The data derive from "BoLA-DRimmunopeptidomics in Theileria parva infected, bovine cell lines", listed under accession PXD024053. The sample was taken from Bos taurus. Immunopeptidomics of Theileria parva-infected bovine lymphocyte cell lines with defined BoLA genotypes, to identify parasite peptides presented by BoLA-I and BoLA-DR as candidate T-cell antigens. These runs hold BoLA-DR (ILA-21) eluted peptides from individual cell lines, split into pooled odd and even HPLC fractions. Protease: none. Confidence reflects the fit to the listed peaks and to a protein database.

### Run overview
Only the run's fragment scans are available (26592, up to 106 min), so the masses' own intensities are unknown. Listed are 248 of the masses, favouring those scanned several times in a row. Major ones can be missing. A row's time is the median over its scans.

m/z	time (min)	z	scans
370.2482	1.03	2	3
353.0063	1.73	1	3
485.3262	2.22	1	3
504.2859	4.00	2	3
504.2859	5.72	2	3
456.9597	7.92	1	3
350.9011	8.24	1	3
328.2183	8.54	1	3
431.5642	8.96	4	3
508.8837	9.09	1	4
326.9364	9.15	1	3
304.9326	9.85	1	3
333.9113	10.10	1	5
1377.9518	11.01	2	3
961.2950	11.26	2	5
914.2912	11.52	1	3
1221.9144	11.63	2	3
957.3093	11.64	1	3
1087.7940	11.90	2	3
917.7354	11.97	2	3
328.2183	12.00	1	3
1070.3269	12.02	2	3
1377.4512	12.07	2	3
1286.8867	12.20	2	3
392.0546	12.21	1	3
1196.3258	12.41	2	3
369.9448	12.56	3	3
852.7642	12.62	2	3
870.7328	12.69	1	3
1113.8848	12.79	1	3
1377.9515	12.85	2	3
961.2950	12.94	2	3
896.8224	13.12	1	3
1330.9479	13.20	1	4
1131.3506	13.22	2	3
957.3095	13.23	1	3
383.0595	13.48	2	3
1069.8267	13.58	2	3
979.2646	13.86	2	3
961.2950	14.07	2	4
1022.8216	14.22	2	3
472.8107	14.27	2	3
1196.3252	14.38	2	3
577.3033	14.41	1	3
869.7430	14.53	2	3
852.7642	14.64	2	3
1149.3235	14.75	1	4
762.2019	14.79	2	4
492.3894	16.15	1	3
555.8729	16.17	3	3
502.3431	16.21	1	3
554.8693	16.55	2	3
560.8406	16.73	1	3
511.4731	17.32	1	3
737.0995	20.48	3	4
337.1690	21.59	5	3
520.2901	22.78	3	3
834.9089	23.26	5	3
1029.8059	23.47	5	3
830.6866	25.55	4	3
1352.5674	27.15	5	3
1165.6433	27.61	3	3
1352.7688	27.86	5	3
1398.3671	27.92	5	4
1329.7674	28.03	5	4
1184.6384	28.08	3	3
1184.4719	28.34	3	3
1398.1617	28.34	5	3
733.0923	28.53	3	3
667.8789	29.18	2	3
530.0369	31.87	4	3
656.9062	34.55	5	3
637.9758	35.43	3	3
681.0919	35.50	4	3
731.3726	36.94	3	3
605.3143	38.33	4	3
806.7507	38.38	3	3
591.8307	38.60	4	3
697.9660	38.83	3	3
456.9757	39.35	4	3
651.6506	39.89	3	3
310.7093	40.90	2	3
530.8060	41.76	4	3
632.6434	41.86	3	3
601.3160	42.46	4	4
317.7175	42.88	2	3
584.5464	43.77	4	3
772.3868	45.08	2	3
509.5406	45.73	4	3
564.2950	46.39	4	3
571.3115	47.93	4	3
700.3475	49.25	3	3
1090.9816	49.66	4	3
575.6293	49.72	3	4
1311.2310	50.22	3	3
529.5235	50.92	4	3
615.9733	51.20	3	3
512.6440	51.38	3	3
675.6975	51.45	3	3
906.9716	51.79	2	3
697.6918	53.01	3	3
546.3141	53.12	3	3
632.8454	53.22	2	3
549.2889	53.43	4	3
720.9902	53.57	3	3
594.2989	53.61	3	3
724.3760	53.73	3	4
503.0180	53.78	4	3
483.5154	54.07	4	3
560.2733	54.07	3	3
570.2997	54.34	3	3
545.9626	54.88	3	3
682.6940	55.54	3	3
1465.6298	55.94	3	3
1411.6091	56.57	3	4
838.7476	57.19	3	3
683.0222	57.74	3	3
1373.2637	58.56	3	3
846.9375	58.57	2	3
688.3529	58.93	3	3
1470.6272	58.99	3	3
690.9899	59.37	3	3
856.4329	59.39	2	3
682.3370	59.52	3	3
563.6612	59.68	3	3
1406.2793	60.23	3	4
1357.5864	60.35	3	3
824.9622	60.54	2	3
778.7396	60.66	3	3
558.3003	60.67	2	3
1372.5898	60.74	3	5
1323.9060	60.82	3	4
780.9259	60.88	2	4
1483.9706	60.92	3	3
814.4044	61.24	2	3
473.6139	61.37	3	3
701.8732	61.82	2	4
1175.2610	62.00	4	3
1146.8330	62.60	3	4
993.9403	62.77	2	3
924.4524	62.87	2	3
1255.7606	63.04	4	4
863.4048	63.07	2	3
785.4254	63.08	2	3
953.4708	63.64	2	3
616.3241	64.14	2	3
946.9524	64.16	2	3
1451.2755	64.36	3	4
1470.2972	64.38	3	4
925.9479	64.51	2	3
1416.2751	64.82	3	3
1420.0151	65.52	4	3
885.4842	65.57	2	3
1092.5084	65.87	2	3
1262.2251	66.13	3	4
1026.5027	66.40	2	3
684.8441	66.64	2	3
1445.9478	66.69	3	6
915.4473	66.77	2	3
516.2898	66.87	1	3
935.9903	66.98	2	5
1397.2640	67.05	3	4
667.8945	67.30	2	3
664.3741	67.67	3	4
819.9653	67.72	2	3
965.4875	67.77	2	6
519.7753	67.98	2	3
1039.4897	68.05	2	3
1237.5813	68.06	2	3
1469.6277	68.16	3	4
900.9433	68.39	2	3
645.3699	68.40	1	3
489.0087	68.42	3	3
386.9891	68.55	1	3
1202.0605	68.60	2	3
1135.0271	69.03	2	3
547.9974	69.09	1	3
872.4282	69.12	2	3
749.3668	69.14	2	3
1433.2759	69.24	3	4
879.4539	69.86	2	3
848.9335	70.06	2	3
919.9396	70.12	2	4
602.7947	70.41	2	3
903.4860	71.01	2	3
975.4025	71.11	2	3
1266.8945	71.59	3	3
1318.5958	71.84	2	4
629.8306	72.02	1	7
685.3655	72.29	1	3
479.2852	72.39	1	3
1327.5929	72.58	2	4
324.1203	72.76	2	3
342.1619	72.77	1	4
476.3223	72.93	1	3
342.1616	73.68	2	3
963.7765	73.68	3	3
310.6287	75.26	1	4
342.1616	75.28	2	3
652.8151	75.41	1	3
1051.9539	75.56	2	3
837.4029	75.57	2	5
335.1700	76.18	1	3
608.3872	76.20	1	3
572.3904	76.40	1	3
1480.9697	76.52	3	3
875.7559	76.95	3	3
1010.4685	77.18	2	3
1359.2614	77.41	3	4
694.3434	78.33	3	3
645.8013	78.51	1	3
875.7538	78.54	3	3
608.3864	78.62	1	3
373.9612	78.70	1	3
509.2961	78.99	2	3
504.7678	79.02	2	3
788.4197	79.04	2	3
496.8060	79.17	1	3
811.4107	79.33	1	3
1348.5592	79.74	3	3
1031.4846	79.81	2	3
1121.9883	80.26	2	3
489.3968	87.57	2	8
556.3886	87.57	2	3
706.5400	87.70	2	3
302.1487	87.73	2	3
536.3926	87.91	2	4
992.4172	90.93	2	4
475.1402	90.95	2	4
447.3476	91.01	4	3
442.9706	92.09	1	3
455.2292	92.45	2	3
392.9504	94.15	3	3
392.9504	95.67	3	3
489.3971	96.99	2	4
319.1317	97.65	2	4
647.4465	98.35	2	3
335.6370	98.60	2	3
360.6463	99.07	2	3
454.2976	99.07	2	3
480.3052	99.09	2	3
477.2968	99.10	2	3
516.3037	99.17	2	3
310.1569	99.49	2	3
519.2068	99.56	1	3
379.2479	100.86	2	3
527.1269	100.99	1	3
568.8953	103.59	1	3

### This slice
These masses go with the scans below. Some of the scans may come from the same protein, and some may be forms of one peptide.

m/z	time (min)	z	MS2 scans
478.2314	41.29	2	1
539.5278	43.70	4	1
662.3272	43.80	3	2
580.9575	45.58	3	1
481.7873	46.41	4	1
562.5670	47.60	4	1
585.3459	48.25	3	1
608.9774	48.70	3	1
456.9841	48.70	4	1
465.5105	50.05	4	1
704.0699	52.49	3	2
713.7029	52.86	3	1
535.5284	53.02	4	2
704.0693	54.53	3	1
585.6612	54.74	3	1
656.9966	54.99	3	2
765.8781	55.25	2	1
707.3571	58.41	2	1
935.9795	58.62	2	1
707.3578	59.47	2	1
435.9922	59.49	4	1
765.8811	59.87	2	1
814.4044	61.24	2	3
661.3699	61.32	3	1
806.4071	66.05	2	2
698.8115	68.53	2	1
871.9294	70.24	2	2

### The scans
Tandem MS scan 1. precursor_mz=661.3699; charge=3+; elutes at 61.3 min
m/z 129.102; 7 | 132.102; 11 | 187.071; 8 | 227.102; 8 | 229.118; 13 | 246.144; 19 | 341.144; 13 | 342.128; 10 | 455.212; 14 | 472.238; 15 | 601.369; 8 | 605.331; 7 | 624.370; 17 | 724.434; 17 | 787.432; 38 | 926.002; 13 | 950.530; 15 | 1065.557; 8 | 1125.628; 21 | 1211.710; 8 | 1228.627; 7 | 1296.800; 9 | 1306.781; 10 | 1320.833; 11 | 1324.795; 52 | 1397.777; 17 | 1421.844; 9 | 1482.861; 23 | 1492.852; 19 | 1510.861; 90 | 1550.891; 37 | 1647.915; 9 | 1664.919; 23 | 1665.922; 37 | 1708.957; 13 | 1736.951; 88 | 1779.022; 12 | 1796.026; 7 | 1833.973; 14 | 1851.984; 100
Sequences that fit: {"ADPLKVYPQLKGSLPENL": "probable, 90%"}
Peak annotations: 1510.861 is b14; 1736.951 is b16; 787.432 is b7; 1482.861 is a14; 1125.628 is b10; 246.144 is y2; 1492.852 is b14-H2O; 624.370 is b6; 1397.777 is b13; 472.238 is y4; 455.212 is y4-NH3; 1833.973 is b17-NH3; 1708.957 is a16; 341.144 is int. PEN; 229.118 is y2-NH3; 926.002 is b17++; 132.102 is y1; 227.102 is int. PE; 187.071 is b2; 601.369 is int. PLKVY; 1796.026 is y16

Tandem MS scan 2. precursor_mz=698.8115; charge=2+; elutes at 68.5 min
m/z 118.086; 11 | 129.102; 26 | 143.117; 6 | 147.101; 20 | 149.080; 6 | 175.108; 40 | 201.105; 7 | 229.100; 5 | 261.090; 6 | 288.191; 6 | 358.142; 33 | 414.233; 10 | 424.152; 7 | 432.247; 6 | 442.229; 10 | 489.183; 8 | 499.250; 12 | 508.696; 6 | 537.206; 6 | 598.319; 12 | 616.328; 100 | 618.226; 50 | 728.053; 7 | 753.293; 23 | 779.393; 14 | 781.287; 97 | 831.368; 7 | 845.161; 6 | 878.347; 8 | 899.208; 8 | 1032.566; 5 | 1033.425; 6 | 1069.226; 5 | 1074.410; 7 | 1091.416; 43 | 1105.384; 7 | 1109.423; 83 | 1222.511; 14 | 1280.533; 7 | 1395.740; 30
Sequences that fit: {"PMEMEYPSSGLGV": "confident, 99%"}
Peak annotations: 616.328 is y7; 781.287 is b6; 1109.423 is b10; 618.226 is b5; 1091.416 is b10-H2O; 175.108 is y2; 358.142 is b3; 753.293 is a6; 1222.511 is b11; 779.393 is y8; 499.250 is int. PSSGLG; 598.319 is y7-H2O; 118.086 is y1; 414.233 is y5-H2O; 442.229 is int. PSSGL; 878.347 is b7; 489.183 is b4; 201.105 is a2; 424.152 is int. MEY; 432.247 is y5; 288.191 is y3; 261.090 is int. ME; 229.100 is b2

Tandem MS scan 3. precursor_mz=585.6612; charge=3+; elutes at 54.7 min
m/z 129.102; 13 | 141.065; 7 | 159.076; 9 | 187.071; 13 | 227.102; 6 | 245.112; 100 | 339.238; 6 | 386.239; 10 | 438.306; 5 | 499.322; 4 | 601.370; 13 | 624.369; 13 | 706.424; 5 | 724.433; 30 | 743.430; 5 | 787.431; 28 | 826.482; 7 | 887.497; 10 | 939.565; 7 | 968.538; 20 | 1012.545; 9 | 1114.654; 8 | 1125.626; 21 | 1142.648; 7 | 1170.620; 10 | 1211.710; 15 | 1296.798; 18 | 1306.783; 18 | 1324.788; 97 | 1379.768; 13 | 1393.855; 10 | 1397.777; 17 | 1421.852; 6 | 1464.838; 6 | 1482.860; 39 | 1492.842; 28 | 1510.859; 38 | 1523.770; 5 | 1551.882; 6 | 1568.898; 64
Relative to scan 1, the neutral mass is about 227.13 Da lighter. The peaks in common include that scan's b2, b6, b7, b10, b13 and b14. Moved by the same mass: scan 1's y4 to 245.112 (y2 here), y16 to 1568.898 (y14 here).
Sequences that fit: {"ADPLKVYPQLKGSLPE": "probable, 90%"}
Peak annotations: 245.112 is y2; 1568.898 is y14; 1482.860 is a14; 1510.859 is b14; 1492.842 is b14-H2O; 787.431 is b7; 1125.626 is b10; 968.538 is y9; 1397.777 is b13; 1379.768 is b13-H2O; 601.370 is int. PLKVY; 624.369 is b6; 187.071 is b2; 386.239 is int. LKGS; 1012.545 is b9; 159.076 is a2; 339.238 is int. PLK; 1551.882 is y14-NH3; 227.102 is y2-H2O; 743.430 is y7; 438.306 is int. PLKV

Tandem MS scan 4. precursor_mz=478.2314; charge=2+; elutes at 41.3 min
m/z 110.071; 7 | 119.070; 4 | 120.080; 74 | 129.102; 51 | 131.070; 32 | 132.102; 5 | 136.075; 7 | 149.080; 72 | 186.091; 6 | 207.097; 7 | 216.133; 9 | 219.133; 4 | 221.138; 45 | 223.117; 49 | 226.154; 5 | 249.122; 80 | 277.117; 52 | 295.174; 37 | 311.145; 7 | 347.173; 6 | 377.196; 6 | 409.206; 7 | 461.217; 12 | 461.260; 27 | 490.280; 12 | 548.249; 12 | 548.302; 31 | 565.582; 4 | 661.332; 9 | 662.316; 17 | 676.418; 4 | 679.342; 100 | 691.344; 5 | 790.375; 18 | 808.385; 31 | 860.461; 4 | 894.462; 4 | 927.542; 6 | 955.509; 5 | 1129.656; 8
Sequences that fit: {"FEMSKNSL": "probable, 95%"}
Peak annotations: 679.342 is y6; 249.122 is a2; 120.080 is imm. F; 277.117 is b2; 808.385 is y7; 548.302 is y5; 790.375 is y7-H2O; 662.316 is y6-NH3; 461.217 is int. MSKN; 661.332 is y6-H2O; 216.133 is int. SK; 347.173 is int. MSK; 132.102 is y1; 219.133 is y2

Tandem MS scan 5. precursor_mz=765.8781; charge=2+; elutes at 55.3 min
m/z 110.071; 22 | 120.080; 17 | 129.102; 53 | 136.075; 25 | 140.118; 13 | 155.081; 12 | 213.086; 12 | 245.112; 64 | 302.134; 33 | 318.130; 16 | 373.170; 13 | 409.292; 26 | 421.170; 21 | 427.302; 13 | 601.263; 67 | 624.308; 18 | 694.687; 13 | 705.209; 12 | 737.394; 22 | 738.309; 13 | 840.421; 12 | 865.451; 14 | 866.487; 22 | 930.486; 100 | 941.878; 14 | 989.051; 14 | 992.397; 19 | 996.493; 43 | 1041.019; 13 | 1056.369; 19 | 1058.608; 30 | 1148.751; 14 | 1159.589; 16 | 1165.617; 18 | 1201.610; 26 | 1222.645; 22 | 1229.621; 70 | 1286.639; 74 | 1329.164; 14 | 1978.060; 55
Sequences that fit: {"TPMLM[Oxidation]RALPMAGPE": "probable, 85%", "something else": "unlikely, 15%"}
Peak annotations: 930.486 is b8; 1286.639 is b12; 1229.621 is b11; 601.263 is y6; 245.112 is y2; 302.134 is y3; 1201.610 is y11; 1222.645 is b12-CH4SO; 866.487 is b8-CH4SO; 1165.617 is b11-CH4SO; 373.170 is y4; 155.081 is int. GP

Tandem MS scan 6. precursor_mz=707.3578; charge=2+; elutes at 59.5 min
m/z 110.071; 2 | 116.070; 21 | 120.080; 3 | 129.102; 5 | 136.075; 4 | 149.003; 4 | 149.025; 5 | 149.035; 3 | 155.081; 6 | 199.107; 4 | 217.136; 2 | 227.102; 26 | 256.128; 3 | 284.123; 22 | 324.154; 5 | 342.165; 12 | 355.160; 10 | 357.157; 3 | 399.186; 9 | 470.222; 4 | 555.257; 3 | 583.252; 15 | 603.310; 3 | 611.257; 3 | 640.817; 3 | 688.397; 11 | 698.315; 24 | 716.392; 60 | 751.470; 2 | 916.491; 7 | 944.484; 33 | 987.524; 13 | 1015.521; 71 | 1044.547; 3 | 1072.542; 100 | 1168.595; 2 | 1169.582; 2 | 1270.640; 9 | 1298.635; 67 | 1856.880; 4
Sequences that fit: {"MLMRALPMAGPEP": "confident, 99%"}
Peak annotations: 1072.542 is b10; 1015.521 is b9; 1298.635 is b12; 716.392 is b6; 944.484 is b8; 227.102 is y2-H2O; 698.315 is y7; 284.123 is int. GPE; 116.070 is y1; 583.252 is y6-H2O; 987.524 is a9; 342.165 is y3; 688.397 is a6; 355.160 is int. AGPE; 1270.640 is a12; 399.186 is y4; 916.491 is a8; 155.081 is int. GP; 324.154 is y3-H2O; 470.222 is y5; 1044.547 is a10; 357.157 is int. PMAG; 603.310 is b5; 640.817 is b12-H2O++; 217.136 is a2

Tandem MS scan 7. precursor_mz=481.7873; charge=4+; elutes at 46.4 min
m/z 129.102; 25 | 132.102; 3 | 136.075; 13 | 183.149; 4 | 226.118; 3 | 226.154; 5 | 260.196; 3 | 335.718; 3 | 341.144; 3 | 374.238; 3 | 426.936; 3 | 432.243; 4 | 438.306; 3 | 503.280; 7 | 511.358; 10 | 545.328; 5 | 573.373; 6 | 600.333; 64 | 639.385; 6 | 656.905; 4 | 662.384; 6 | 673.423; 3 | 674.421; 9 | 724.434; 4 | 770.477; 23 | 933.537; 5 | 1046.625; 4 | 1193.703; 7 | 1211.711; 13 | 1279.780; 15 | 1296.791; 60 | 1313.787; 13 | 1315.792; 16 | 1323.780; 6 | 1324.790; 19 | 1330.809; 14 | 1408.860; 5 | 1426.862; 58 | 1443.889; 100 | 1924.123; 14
Sequences that fit: {"PLKVYPQLKGSLPENLK": "probable, 90%"}
Peak annotations: 600.333 is y5; 1296.791 is a12; 129.102 is y1-H2O; 1324.790 is b12; 1924.123 is parent; 1211.711 is b11; 136.075 is imm. Y; 503.280 is y4; 1193.703 is b11-H2O; 662.384 is y12++; 183.149 is a2; 260.196 is y2; 374.238 is y3; 341.144 is int. PEN; 438.306 is b4

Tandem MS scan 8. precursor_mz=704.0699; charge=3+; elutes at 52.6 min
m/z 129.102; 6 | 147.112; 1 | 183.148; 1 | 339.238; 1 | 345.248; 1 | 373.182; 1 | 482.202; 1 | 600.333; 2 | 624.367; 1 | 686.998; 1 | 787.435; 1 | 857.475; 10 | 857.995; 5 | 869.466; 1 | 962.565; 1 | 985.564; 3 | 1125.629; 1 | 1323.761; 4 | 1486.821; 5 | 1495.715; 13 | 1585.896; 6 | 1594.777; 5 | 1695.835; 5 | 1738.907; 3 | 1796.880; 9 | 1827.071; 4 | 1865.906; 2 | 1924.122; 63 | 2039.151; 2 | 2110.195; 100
Relative to scan 1, the neutral mass is about 128.10 Da heavier. Recurring here: scan 1's b6, b7 and b10. Moved by the same mass: scan 1's y4 to 600.333 (y5 here), y16 to 1924.122 (y17 here).
Sequences that fit: {"ADPLKVYPQLKGSLPENLK": "confident, 99%"}
Peak annotations: 2110.195 is parent; 1924.122 is y17; 857.475 is y8; 1585.896 is y14; 129.102 is y1-H2O; 1486.821 is y13; 1827.071 is y16; 1323.761 is y12; 985.564 is y9; 2039.151 is y18; 600.333 is y5; 787.435 is b7; 962.565 is y17++; 1125.629 is b10; 339.238 is int. PLK; 624.367 is b6; 147.112 is y1

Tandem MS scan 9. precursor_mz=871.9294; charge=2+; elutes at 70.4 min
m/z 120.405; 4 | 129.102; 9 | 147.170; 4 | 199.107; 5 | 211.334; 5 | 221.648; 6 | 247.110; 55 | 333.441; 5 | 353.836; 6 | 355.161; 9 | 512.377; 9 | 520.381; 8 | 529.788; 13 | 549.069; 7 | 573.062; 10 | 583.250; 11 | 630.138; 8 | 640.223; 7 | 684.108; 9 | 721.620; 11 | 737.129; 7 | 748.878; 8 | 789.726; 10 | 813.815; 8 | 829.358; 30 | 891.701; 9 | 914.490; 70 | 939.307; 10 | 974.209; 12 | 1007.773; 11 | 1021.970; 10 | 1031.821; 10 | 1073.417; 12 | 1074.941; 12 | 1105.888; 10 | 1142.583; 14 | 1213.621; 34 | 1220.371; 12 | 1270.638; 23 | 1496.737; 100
Sequences that fit: {"TPMLMRALPMAGPEPM": "probable, 90%"}
Peak annotations: 1496.737 is b14; 914.490 is b8; 247.110 is y2; 1213.621 is b11; 829.358 is y8; 1270.638 is b12; 1142.583 is b10; 583.250 is y6-H2O; 355.161 is int. AGPE; 748.878 is b14++; 199.107 is b2

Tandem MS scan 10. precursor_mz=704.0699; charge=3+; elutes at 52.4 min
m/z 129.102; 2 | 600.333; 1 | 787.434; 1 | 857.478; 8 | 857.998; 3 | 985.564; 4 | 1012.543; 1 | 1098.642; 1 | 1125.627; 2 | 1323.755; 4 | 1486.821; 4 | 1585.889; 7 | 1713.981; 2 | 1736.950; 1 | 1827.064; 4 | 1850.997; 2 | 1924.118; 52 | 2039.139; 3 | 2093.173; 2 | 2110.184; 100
The same precursor as scan 8 and at about the same time. Shared peaks include scan 8's y5, y9, y12, y13, y14, y16, y17 and y18.
Sequences that fit: {"ADPLKVYPQLKGSLPENLK": "confident, 99%"}
Peak annotations: 2110.184 is parent; 1924.118 is y17; 1585.889 is y14; 1486.821 is y13; 985.564 is y9; 1323.755 is y12; 1827.064 is y16; 2039.139 is y18; 129.102 is y1-H2O; 1850.997 is b17; 1125.627 is b10; 1713.981 is y15; 600.333 is y5; 1098.642 is y10; 1736.950 is b16; 787.434 is b7; 1012.543 is b9

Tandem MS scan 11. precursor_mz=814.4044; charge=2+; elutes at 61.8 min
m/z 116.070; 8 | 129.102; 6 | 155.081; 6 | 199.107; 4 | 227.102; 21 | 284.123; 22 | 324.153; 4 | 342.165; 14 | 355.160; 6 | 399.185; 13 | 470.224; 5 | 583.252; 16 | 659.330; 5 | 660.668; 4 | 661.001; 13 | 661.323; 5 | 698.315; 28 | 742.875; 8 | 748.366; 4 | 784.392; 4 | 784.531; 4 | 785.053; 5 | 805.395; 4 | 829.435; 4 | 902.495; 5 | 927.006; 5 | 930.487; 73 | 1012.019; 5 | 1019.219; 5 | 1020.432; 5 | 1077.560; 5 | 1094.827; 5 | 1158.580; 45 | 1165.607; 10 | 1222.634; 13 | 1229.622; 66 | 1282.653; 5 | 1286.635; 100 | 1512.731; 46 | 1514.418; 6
Compared with scan 5, the neutral mass is about 97.05 Da heavier. The peaks in common include scan 5's b8, b11 and b12. Shifted by that mass: scan 5's y2 to 342.165 (y3 here), y3 to 399.185 (y4 here), y4 to 470.224 (y5 here), y6 to 698.315 (y7 here).
Sequences that fit: {"TPM[Oxidation]LMRALPMAGPEP": "probable, 85%", "TPMLM[Oxidation]RALPMAGPEP": "unlikely, 10%"}
Positional isomers that this scan does not fully resolve.
Peak annotations (best match): 1286.635 is b12; 930.487 is b8; 1229.622 is b11; 1512.731 is b14; 1158.580 is b10; 698.315 is y7; 284.123 is int. GPE; 227.102 is y2-H2O; 583.252 is y6-H2O; 342.165 is y3; 1222.634 is b12-CH4SO; 399.185 is y4; 116.070 is y1; 155.081 is int. GP; 355.160 is int. AGPE; 470.224 is y5; 902.495 is a8; 1282.653 is y12; 805.395 is parent-H2O++; 199.107 is b2; 324.153 is y3-H2O

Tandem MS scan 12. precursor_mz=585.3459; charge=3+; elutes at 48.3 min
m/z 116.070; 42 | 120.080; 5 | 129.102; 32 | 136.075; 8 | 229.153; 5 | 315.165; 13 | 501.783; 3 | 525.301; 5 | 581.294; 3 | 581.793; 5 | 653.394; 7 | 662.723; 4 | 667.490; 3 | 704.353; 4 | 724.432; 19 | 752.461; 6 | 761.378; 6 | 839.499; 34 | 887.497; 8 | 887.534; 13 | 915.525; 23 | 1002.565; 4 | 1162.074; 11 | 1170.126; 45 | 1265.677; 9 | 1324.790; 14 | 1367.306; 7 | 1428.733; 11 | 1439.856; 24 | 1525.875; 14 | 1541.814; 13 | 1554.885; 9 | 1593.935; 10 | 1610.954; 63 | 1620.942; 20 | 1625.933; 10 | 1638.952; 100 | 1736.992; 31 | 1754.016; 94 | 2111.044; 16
Sequences that fit: {"KADPLKVYPQLKGSLP": "confident, 99%"}
Peak annotations: 1638.952 is b15; 1754.016 is parent; 1610.954 is a15; 116.070 is y1; 839.499 is y8; 1439.856 is y13; 915.525 is b8; 1620.942 is b15-H2O; 724.432 is y7-H2O; 1324.790 is y12-H2O; 1525.875 is b14; 887.534 is a8; 315.165 is b3; 1625.933 is y15; 1554.885 is y14; 136.075 is imm. Y; 653.394 is b6; 752.461 is b7; 229.153 is y2; 525.301 is b5; 1002.565 is y9; 501.783 is y9++

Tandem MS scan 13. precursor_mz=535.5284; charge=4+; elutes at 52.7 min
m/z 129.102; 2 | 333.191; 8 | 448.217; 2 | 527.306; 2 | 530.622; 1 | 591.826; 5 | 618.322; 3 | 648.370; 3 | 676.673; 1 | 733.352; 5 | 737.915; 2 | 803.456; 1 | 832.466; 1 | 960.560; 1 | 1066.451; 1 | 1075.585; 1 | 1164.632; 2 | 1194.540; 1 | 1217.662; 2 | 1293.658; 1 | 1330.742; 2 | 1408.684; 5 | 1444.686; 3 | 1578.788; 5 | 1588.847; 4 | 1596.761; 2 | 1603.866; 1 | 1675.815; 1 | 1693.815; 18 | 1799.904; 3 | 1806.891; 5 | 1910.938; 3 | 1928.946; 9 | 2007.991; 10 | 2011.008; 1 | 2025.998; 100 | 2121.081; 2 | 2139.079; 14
Sequences that fit: {"LPENLKHLKDSMDGLDWK": "confident, 99%"}
Peak annotations: 2025.998 is y17; 2139.079 is parent; 2007.991 is y17-H2O; 1928.946 is y16; 333.191 is y2; 1806.891 is b16; 1578.788 is b14; 733.352 is y6; 1799.904 is y15; 618.322 is y5; 1910.938 is y16-H2O; 1444.686 is y12; 129.102 is y1-H2O; 448.217 is y3; 1194.540 is y10; 1066.451 is y9; 832.466 is b7

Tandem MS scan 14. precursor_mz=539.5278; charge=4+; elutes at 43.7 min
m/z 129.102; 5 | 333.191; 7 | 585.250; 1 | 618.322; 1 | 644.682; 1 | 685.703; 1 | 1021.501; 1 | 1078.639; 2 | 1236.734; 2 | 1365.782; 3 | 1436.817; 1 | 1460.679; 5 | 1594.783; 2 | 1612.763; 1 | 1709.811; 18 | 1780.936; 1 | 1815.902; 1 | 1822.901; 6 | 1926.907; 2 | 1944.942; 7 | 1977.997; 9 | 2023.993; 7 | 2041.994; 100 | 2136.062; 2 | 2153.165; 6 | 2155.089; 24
Relative to scan 13, this peptide measures about 16.00 Da heavier. Recurring here: that scan's y2 and y5. Shifted by that mass: that scan's b14 to 1594.783, b16 to 1822.901, y12 to 1460.679, y15 to 1815.902, y16 to 1944.942.
Sequences that fit: {"LPENLKHLKDSM[Oxidation]DGLDWK": "probable, 90%"}
Peak annotations: 2041.994 is y17; 2155.089 is parent; 1977.997 is y17-CH4SO; 333.191 is y2; 2023.993 is y17-H2O; 1944.942 is y16; 1822.901 is b16; 1460.679 is y12; 129.102 is y1-H2O; 1594.783 is b14; 1815.902 is y15; 1021.501 is y17++; 618.322 is y5

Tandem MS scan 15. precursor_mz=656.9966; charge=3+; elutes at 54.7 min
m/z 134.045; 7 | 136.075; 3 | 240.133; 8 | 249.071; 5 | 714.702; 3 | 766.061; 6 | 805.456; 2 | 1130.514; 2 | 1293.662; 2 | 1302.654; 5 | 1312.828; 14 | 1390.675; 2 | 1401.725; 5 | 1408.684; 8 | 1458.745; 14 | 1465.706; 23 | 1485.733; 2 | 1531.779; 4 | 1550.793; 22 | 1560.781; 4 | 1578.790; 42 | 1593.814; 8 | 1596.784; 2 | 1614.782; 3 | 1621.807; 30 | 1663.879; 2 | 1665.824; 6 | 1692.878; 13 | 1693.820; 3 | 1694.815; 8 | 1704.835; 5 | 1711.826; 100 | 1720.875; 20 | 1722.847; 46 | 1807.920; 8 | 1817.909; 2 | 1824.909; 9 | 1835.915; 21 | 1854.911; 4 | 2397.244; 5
Sequences that fit: {"GSLPENLKHLKDSMDGLD": "confident, 99%"}
Peak annotations: 1711.826 is y15; 1722.847 is b16; 1550.793 is b14; 1835.915 is b17; 1824.909 is y16; 240.133 is b3-H2O; 1694.815 is y15-NH3; 134.045 is y1; 1665.824 is b15; 1704.835 is b16-H2O; 1614.782 is y14; 1693.820 is y15-H2O; 1130.514 is y10; 1485.733 is y13; 1817.909 is b17-H2O

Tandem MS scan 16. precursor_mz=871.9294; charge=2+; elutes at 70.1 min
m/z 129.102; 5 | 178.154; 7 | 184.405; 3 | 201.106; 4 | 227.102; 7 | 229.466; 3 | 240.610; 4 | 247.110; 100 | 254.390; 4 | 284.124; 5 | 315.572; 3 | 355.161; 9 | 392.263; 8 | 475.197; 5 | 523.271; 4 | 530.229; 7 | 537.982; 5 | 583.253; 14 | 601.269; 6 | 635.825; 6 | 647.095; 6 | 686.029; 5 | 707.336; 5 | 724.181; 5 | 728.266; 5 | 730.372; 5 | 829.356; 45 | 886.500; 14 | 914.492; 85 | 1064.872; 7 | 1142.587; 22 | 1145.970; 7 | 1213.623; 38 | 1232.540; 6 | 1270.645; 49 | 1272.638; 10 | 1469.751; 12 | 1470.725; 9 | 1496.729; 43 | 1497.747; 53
Same precursor as scan 9 and at about the same time. The peaks in common include that scan's b8, b10, b11, b12, b14, y2 and y8.
Sequences that fit: {"TPMLMRALPMAGPEPM": "probable, 90%"}
Peak annotations: 247.110 is y2; 914.492 is b8; 1270.645 is b12; 829.356 is y8; 1496.729 is b14; 1213.623 is b11; 1142.587 is b10; 886.500 is a8; 583.253 is y6-H2O; 355.161 is int. AGPE; 227.102 is int. PE; 530.229 is y5; 601.269 is y6; 635.825 is b12++; 730.372 is b6; 284.124 is int. GPE

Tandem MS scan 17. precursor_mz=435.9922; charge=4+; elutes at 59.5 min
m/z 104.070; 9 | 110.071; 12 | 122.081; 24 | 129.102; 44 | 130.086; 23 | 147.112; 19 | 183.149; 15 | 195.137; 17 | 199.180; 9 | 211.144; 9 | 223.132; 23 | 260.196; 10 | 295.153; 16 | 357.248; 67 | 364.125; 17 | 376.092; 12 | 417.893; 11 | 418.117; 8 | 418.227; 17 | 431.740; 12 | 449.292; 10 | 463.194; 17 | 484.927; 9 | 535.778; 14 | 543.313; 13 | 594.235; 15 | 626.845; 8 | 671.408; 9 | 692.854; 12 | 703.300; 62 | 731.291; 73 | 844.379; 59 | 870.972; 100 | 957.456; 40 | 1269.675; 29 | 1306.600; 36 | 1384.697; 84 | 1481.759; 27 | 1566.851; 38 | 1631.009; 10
Sequences that fit: {"[Gln->pyro-Glu]-QDHVMHLLLKADPLK": "confident, 99%"}
Peak annotations: 870.972 is parent++; 1384.697 is b12; 731.291 is b6; 357.248 is y3; 703.300 is a6; 844.379 is b7; 129.102 is y1-H2O; 957.456 is b8; 1269.675 is b11; 1481.759 is b13; 130.086 is y1-NH3; 147.112 is y1; 364.125 is b3; 463.194 is b4; 594.235 is b5; 183.149 is int. PL-CO; 535.778 is b9++; 543.313 is y5; 110.071 is imm. H; 692.854 is b12++; 431.740 is parent-NH3++++; 449.292 is y8++; 260.196 is y2; 671.408 is y6; 211.144 is int. PL

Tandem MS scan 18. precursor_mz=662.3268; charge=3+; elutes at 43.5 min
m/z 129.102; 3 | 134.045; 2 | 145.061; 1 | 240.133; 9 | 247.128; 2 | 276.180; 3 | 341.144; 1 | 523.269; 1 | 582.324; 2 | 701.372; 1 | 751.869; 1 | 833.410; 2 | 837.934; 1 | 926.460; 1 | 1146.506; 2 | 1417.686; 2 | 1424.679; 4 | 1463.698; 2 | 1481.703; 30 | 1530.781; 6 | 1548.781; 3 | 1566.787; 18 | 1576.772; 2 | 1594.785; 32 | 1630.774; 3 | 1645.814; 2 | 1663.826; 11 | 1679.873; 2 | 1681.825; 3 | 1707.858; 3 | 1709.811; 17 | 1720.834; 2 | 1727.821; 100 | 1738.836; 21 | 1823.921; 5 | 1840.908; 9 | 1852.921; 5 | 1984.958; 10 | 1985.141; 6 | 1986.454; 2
Relative to scan 15, the neutral mass is about 15.99 Da heavier. The peaks in common include that scan's y1. Shifted by that mass: scan 15's b14 to 1566.787, b15 to 1681.825, b16 to 1738.836, y10 to 1146.506, y14 to 1630.774.
Sequences that fit: {"GSLPENLKHLKDSM[Oxidation]DGLD": "probable, 90%"}
Peak annotations: 1727.821 is y15; 1738.836 is b16; 1566.787 is b14; 1709.811 is y15-H2O; 1663.826 is y15-CH4SO; 1984.958 is parent; 240.133 is b3-H2O; 1840.908 is y16; 1548.781 is b14-H2O; 1630.774 is y14; 1681.825 is b15; 134.045 is y1; 1146.506 is y10; 1720.834 is b16-H2O; 247.128 is y2; 582.324 is int. PENLK; 145.061 is b2; 701.372 is b13-H2O++; 926.460 is b17++; 341.144 is int. PEN

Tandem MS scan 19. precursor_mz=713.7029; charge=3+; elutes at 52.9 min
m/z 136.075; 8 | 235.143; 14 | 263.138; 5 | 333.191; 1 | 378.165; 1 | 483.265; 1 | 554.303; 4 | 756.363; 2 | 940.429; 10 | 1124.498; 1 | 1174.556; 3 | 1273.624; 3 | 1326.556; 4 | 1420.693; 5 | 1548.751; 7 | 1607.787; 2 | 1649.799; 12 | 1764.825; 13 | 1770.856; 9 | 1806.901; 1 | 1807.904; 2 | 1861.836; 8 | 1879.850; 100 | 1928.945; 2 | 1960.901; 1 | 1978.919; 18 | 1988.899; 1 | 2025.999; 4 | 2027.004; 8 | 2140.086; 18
Same neutral mass as scan 13, at another charge and at about the same time. Recurring here: that scan's b16, y2, y16 and y17.
Sequences that fit: {"LPENLKHLKDSMDGLDWK": "possible, 60%", "something else": "possible, 40%"}
Peak annotations: 2027.004 is y17 isotope; 2025.999 is y17; 1807.904 is b16 isotope; 1928.945 is y16; 1806.901 is b16; 333.191 is y2
Probably mixed in: YVDDTQFVRFDSDAPNPR, 3+, precursor 714.67. Ions: 263.138 is b2; 378.165 is b3; 483.265 is y4; 554.303 is y5; 756.363 is y7; 1174.556 is y10; 1273.624 is y11; 1420.693 is y12; 1548.751 is y13; 1649.799 is y14; 1764.825 is y15; 1879.850 is y16; 1978.919 is y17

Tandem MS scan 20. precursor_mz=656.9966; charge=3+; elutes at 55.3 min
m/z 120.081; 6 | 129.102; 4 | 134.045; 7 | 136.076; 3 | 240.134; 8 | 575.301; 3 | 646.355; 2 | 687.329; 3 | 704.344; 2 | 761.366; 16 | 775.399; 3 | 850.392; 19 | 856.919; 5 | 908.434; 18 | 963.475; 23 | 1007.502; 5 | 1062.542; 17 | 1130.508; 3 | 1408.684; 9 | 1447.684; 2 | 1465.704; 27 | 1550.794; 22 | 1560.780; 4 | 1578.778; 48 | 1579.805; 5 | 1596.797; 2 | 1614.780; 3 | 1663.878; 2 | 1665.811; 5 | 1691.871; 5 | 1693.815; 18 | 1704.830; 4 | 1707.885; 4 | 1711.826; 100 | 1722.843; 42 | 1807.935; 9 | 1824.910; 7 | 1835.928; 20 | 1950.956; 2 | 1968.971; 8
The same precursor as scan 15. The peaks in common include scan 15's b15, b16, b17, y1, y10, y14, y15 and y16.
Sequences that fit: {"GSLPENLKHLKDSMDGLD": "probable, 90%"}
Peak annotations: 1711.826 is y15; 1722.843 is b16; 1550.794 is b14; 1835.928 is b17; 1693.815 is y15-H2O; 1807.935 is a17; 240.134 is b3-H2O; 1968.971 is parent; 134.045 is y1; 1824.910 is y16; 1665.811 is b15; 1704.830 is b16-H2O; 1614.780 is y14; 1130.508 is y10

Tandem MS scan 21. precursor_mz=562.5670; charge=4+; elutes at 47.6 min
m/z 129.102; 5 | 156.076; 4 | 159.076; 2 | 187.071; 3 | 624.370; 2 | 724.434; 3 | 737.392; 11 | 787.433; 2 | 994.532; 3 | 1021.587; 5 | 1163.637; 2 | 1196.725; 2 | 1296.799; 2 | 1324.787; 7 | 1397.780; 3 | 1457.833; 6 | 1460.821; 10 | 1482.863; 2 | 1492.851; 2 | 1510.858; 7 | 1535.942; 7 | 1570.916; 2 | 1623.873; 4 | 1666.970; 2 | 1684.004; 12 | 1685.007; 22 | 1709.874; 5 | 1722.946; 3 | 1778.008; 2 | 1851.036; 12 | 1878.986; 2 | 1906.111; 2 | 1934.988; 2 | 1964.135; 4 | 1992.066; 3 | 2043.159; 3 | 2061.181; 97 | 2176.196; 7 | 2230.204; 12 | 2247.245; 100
Compared with scan 8, the neutral mass is about 137.05 Da heavier. The peaks in common include scan 8's b6 and b7. Moved by the same mass: scan 8's y5 to 737.392 (y6 here), y8 to 994.532 (y9 here), y12 to 1460.821 (y13 here), y13 to 1623.873 (y14 here), y14 to 1722.946 (y15 here).
Sequences that fit: {"ADPLKVYPQLKGSLPENLKH": "confident, 99%"}
Peak annotations: 2247.245 is parent; 2061.181 is y18; 737.392 is y6; 1460.821 is y13; 2176.196 is y19; 1510.858 is b14; 156.076 is y1; 1964.135 is y17; 1623.873 is y14; 2043.159 is y18-H2O; 1722.946 is y15; 1397.780 is b13; 994.532 is y9; 187.071 is b2; 787.433 is b7; 159.076 is a2; 1482.863 is a14; 624.370 is b6; 1492.851 is b14-H2O

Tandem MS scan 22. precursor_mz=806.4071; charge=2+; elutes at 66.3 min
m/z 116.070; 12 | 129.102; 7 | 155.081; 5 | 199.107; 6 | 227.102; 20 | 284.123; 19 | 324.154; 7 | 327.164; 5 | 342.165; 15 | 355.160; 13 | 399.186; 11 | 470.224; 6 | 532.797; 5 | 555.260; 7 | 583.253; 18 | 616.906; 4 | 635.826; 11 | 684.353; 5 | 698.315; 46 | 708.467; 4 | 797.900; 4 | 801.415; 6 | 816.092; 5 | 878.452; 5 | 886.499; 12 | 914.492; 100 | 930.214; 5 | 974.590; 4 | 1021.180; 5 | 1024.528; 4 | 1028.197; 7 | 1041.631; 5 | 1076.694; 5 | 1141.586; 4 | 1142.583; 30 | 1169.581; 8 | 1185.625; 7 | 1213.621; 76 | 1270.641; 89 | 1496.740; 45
Compared with scan 11, the neutral mass is about 15.99 Da lighter. Shared peaks include that scan's b2, y1, y3, y4, y5 and y7. Shifted by that mass: scan 11's b8 to 914.492, b10 to 1142.583, b11 to 1213.621, b12 to 1270.641, b14 to 1496.740.
Sequences that fit: {"TPMLMRALPMAGPEP": "confident, 99%"}
Peak annotations: 914.492 is b8; 1270.641 is b12; 1213.621 is b11; 698.315 is y7; 1496.740 is b14; 1142.583 is b10; 227.102 is y2-H2O; 284.123 is int. GPE; 583.253 is y6-H2O; 342.165 is y3; 355.160 is int. AGPE; 886.499 is a8; 116.070 is y1; 399.186 is y4; 635.826 is b12++; 1169.581 is y11; 1185.625 is a11; 324.154 is y3-H2O; 470.224 is y5; 801.415 is b7; 199.107 is b2; 155.081 is int. GP; 684.353 is b13++

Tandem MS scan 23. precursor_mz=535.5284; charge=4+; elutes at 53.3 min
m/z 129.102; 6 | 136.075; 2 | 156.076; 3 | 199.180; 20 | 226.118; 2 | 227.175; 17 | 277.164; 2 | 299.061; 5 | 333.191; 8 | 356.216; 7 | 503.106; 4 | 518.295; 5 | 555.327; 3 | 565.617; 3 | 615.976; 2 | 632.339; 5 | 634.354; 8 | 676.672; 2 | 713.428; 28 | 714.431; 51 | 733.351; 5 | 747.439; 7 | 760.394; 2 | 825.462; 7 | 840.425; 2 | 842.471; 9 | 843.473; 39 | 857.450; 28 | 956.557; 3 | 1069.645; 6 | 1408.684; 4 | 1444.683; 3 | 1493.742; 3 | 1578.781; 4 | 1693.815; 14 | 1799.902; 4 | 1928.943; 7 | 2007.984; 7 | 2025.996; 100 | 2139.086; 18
The same precursor as scan 13. The peaks in common include that scan's b14, y2, y6, y12, y15, y16 and y17.
Sequences that fit: {"LPENLKHLKDSMDGLDWK": "probable, 90%"}
Peak annotations: 2025.996 is y17; 2139.086 is parent; 333.191 is y2; 1928.943 is y16; 2007.984 is y17-H2O; 129.102 is y1-H2O; 733.351 is y6; 1578.781 is b14; 1799.902 is y15; 1444.683 is y12

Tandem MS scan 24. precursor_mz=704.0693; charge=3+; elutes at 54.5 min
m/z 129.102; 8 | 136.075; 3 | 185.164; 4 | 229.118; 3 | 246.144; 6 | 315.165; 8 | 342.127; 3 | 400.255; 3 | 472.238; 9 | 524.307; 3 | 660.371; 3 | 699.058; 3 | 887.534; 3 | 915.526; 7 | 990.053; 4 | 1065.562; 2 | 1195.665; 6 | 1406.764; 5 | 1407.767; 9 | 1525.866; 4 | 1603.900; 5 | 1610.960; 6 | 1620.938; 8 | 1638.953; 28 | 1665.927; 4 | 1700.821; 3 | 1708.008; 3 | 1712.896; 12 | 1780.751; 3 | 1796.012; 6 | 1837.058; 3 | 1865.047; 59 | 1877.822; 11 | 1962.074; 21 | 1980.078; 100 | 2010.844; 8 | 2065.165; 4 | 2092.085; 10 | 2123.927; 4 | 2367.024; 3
Relative to scan 1, the neutral mass is about 128.10 Da heavier. The peaks in common include that scan's y2, y4 and y16. Moved by the same mass: scan 1's b2 to 315.165 (b3 here), b7 to 915.526 (b8 here), b13 to 1525.866 (b14 here), b14 to 1638.953 (b15 here), b16 to 1865.047 (b17 here).
Sequences that fit: {"KADPLKVYPQLKGSLPENL": "probable, 90%"}
Peak annotations: 1865.047 is b17; 1638.953 is b15; 1962.074 is b18-NH3; 472.238 is y4; 315.165 is b3; 1620.938 is b15-H2O; 915.526 is b8; 1610.960 is a15; 246.144 is y2; 1796.012 is y16; 1195.665 is y11; 990.053 is b18++; 1525.866 is b14; 1837.058 is a17; 229.118 is y2-NH3; 136.075 is imm. Y; 887.534 is a8

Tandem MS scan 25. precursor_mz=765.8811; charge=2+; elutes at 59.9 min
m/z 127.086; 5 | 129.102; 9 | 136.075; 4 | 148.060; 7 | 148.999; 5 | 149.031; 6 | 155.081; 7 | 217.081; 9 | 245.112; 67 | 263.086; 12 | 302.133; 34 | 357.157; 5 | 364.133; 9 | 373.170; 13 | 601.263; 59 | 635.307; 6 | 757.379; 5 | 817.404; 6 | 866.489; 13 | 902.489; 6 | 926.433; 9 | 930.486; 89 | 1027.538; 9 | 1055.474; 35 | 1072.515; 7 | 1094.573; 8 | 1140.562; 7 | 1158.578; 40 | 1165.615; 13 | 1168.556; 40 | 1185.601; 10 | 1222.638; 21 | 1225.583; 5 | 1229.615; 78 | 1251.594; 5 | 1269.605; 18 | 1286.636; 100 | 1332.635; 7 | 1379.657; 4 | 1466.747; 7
Same precursor as scan 5, but 5 min later. A modification may sit on another residue here, which would move the fragments between the two sites. The peaks in common include scan 5's b8, b11, b12, y2, y3, y4 and y6.
Sequences that fit: {"TPM[Oxidation]LMRALPMAGPE": "probable, 95%"}
Peak annotations: 1286.636 is b12; 930.486 is b8; 1229.615 is b11; 245.112 is y2; 601.263 is y6; 1158.578 is b10; 302.133 is y3; 1222.638 is b12-CH4SO; 1269.605 is b12-NH3; 373.170 is y4; 866.489 is b8-CH4SO; 1165.615 is b11-CH4SO; 1185.601 is y11; 1027.538 is b9; 1094.573 is b10-CH4SO; 155.081 is int. GP; 148.060 is y1; 1072.515 is y10; 1332.635 is y12; 1140.562 is b10-H2O; 902.489 is a8; 635.307 is b12-NH3++; 817.404 is b7; 357.157 is int. PMAG; 127.086 is int. GP-CO
Probably mixed in: GDSSIRYFEITDE, 2+, precursor 766.35. Ions: 263.086 is y2; 364.133 is y3; 926.433 is b8; 1055.474 is b9; 1168.556 is b10

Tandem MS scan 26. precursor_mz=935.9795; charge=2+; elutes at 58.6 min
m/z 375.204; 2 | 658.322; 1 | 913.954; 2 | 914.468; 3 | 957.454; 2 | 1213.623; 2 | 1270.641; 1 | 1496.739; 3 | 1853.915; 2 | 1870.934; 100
Against scan 9, this peptide measures about 128.10 Da heavier. Recurring here: that scan's b11, b12 and b14. Shifted by that mass: that scan's y2 to 375.204 (y3 here), y8 to 957.454 (y9 here).
Sequences that fit: {"TPMLMRALPMAGPEPMK": "probable, 90%"}
Peak annotations: 1870.934 is parent; 1496.739 is b14; 375.204 is y3; 957.454 is y9; 1213.623 is b11; 658.322 is y6; 1270.641 is b12

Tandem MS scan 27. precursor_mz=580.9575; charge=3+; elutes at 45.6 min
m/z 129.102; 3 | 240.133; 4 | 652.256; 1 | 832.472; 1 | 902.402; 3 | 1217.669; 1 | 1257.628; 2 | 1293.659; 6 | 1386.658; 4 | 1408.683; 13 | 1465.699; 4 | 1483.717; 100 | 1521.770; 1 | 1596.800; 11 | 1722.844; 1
Relative to scan 15, this peptide measures about 228.12 Da lighter. Moved by the same mass: scan 15's y10 to 902.402 (y8 here), y13 to 1257.628 (y11 here), y14 to 1386.658 (y12 here), y15 to 1483.717 (y13 here), y16 to 1596.800 (y14 here).
Sequences that fit: {"GSLPENLKHLKDSMDG": "probable, 90%"}
Peak annotations: 1483.717 is y13; 1596.800 is y14; 240.133 is b3-H2O; 1465.699 is y13-H2O; 1386.658 is y12; 902.402 is y8; 1257.628 is y11; 652.256 is y6

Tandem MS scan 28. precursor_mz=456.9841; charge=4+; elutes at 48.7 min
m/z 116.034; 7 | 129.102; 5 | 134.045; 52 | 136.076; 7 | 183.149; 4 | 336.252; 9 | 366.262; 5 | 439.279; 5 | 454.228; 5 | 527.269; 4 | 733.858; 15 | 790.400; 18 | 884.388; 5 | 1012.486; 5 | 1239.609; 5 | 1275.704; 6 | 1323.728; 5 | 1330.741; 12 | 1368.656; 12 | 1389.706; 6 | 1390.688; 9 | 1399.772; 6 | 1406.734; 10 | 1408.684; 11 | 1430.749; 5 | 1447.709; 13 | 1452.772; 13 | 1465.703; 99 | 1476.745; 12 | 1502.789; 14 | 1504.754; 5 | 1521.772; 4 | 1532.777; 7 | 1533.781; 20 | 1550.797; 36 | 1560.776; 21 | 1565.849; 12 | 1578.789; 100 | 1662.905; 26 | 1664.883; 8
Compared with scan 15, this peptide measures about 144.06 Da lighter. Recurring here: scan 15's y1. Shifted by that mass: that scan's b14 to 1406.734 (b12 here), b15 to 1521.772 (b13 here), b16 to 1578.789 (b14 here).
Sequences that fit: {"LPENLKHLKDSMDGLD": "probable, 90%"}
Peak annotations: 1578.789 is b14; 134.045 is y1; 1550.797 is a14; 1560.776 is b14-H2O; 1406.734 is b12; 116.034 is y1-H2O; 1389.706 is b12-NH3; 1275.704 is b11; 1504.754 is b13-NH3; 454.228 is b4; 183.149 is a2; 1521.772 is b13

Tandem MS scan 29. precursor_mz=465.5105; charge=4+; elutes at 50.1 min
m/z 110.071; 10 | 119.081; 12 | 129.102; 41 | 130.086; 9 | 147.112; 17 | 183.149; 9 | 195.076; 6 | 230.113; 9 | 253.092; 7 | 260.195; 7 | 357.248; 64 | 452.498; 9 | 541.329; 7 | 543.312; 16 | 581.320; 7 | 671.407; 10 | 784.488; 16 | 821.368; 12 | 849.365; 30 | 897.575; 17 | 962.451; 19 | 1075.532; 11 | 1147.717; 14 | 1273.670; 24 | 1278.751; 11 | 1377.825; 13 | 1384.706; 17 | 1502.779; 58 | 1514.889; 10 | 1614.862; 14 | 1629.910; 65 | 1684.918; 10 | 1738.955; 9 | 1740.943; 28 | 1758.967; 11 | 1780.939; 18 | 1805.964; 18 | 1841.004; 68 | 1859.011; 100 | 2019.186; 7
Against scan 17, this peptide measures about 118.07 Da heavier. Recurring here: that scan's y1, y2, y3, y5 and y6. Shifted by that mass: that scan's b6 to 849.365 (b7 here), b7 to 962.451 (b8 here), b8 to 1075.532 (b9 here), b12 to 1502.779 (b13 here).
Sequences that fit: {"TQDHVMHLLLKADPLK": "confident, 99%"}
Peak annotations: 1859.011 is parent; 1629.910 is y14; 357.248 is y3; 1502.779 is b13; 129.102 is y1-H2O; 849.365 is b7; 1740.943 is y15-NH3; 962.451 is b8; 147.112 is y1; 897.575 is y8; 543.312 is y5; 784.488 is y7; 1147.717 is y10; 1377.825 is y12; 821.368 is a7; 1278.751 is y11; 1075.532 is b9; 110.071 is imm. H; 1514.889 is y13; 671.407 is y6; 230.113 is b2; 130.086 is y1-NH3; 260.195 is y2; 253.092 is int. DH

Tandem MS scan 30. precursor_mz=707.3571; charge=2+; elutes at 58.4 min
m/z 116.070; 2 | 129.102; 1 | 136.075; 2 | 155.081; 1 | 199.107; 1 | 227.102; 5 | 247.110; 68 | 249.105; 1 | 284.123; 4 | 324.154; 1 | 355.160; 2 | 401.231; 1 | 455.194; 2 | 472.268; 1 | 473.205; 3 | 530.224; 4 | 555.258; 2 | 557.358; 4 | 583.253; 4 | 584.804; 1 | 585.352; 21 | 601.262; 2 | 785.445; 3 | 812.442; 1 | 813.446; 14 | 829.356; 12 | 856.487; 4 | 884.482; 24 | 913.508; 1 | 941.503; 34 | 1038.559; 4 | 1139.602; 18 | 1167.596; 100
Compared with scan 9, the neutral mass is about 329.14 Da lighter. Shared peaks include scan 9's y2 and y8. Moved by the same mass: scan 9's b8 to 585.352 (b5 here), b10 to 813.446 (b7 here), b11 to 884.482 (b8 here), b12 to 941.503 (b9 here), b14 to 1167.596 (b11 here).
Sequences that fit: {"LMRALPMAGPEPM": "confident, 99%"}
Peak annotations: 1167.596 is b11; 247.110 is y2; 941.503 is b9; 884.482 is b8; 585.352 is b5; 1139.602 is a11; 813.446 is b7; 829.356 is y8; 227.102 is int. PE; 530.224 is y5; 583.253 is y6-H2O; 557.358 is a5; 284.123 is int. GPE; 856.487 is a8; 1038.559 is b10; 473.205 is y4; 785.445 is a7; 355.160 is int. AGPE; 601.262 is y6; 455.194 is y4-H2O; 401.231 is b3; 913.508 is a9; 155.081 is int. GP; 472.268 is b4; 324.154 is int. PEP; 199.107 is int. PE-CO

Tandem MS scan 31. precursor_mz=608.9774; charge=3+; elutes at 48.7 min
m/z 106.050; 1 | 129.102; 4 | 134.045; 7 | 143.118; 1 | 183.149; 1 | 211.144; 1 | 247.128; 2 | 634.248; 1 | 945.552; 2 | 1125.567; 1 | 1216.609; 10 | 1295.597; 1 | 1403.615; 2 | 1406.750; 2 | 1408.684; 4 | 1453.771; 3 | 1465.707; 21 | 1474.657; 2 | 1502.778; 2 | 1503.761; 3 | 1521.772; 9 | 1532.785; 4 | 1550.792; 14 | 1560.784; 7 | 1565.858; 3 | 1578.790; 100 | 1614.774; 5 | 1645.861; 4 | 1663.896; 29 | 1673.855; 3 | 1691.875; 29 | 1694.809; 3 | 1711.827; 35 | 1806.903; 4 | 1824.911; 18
The same neutral mass as scan 28, at another charge and at about the same time. The peaks in common include that scan's b12, b13, b14 and y1.
Sequences that fit: {"LPENLKHLKDSMDGLD": "probable, 90%"}
Peak annotations: 1578.790 is b14; 1711.827 is y15; 1691.875 is b15; 1824.911 is parent; 1550.792 is a14; 1521.772 is b13; 1560.784 is b14-H2O; 134.045 is y1; 1614.774 is y14; 1694.809 is y15-NH3; 1503.761 is b13-H2O; 1673.855 is b15-H2O; 1406.750 is b12; 247.128 is y2; 945.552 is b8; 183.149 is a2; 211.144 is b2

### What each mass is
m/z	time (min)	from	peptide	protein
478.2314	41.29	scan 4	FEMSKNSL	CD74
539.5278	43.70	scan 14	LPENLKHLKDSM[Oxidation]DGLDWK	CD74
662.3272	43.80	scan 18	GSLPENLKHLKDSM[Oxidation]DGLD	CD74
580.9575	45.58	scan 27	GSLPENLKHLKDSMDG	CD74
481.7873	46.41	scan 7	PLKVYPQLKGSLPENLK	CD74
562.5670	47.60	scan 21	ADPLKVYPQLKGSLPENLKH	CD74
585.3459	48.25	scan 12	KADPLKVYPQLKGSLP	CD74
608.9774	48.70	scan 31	LPENLKHLKDSMDGLD	CD74
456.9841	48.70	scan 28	LPENLKHLKDSMDGLD	CD74
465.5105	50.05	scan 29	TQDHVMHLLLKADPLK	CD74
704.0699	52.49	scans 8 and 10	ADPLKVYPQLKGSLPENLK	CD74
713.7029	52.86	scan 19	LPENLKHLKDSMDGLDWK (uncertain)	CD74, if the peptide is right
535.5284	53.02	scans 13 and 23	LPENLKHLKDSMDGLDWK	CD74
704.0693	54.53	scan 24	KADPLKVYPQLKGSLPENL	CD74
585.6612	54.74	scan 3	ADPLKVYPQLKGSLPE	CD74
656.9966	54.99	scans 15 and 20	GSLPENLKHLKDSMDGLD	CD74
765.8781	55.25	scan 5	TPMLM[Oxidation]RALPMAGPE	CD74
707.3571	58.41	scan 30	LMRALPMAGPEPM	CD74
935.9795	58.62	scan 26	TPMLMRALPMAGPEPMK	CD74
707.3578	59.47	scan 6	MLMRALPMAGPEP	CD74
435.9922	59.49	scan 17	[Gln->pyro-Glu]-QDHVMHLLLKADPLK	CD74
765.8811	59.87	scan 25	TPM[Oxidation]LMRALPMAGPE	CD74
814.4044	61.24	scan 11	TPM[Oxidation]LMRALPMAGPEP (site uncertain)	CD74
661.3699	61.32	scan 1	ADPLKVYPQLKGSLPENL	CD74
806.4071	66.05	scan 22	TPMLMRALPMAGPEP	CD74
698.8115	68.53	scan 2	PMEMEYPSSGLGV	CD74
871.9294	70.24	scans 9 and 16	TPMLMRALPMAGPEPM	CD74

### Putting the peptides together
- Scans 1, 2, 3, 4, 5, 6, 7, 8, 9, 10, 11, 12, 13, 14, 15, 16, 17, 18, 20, 21, 22, 23, 24, 25, 26, 27, 28, 29, 30 and 31: 21 peptides of Ia antigen-associated invariant chain (CD74, A0A3Q1MEG8). These scans cover residues 95-111, 120-161, 173-180 and 256-268 of its 268 residues. Scan 19 may belong here too.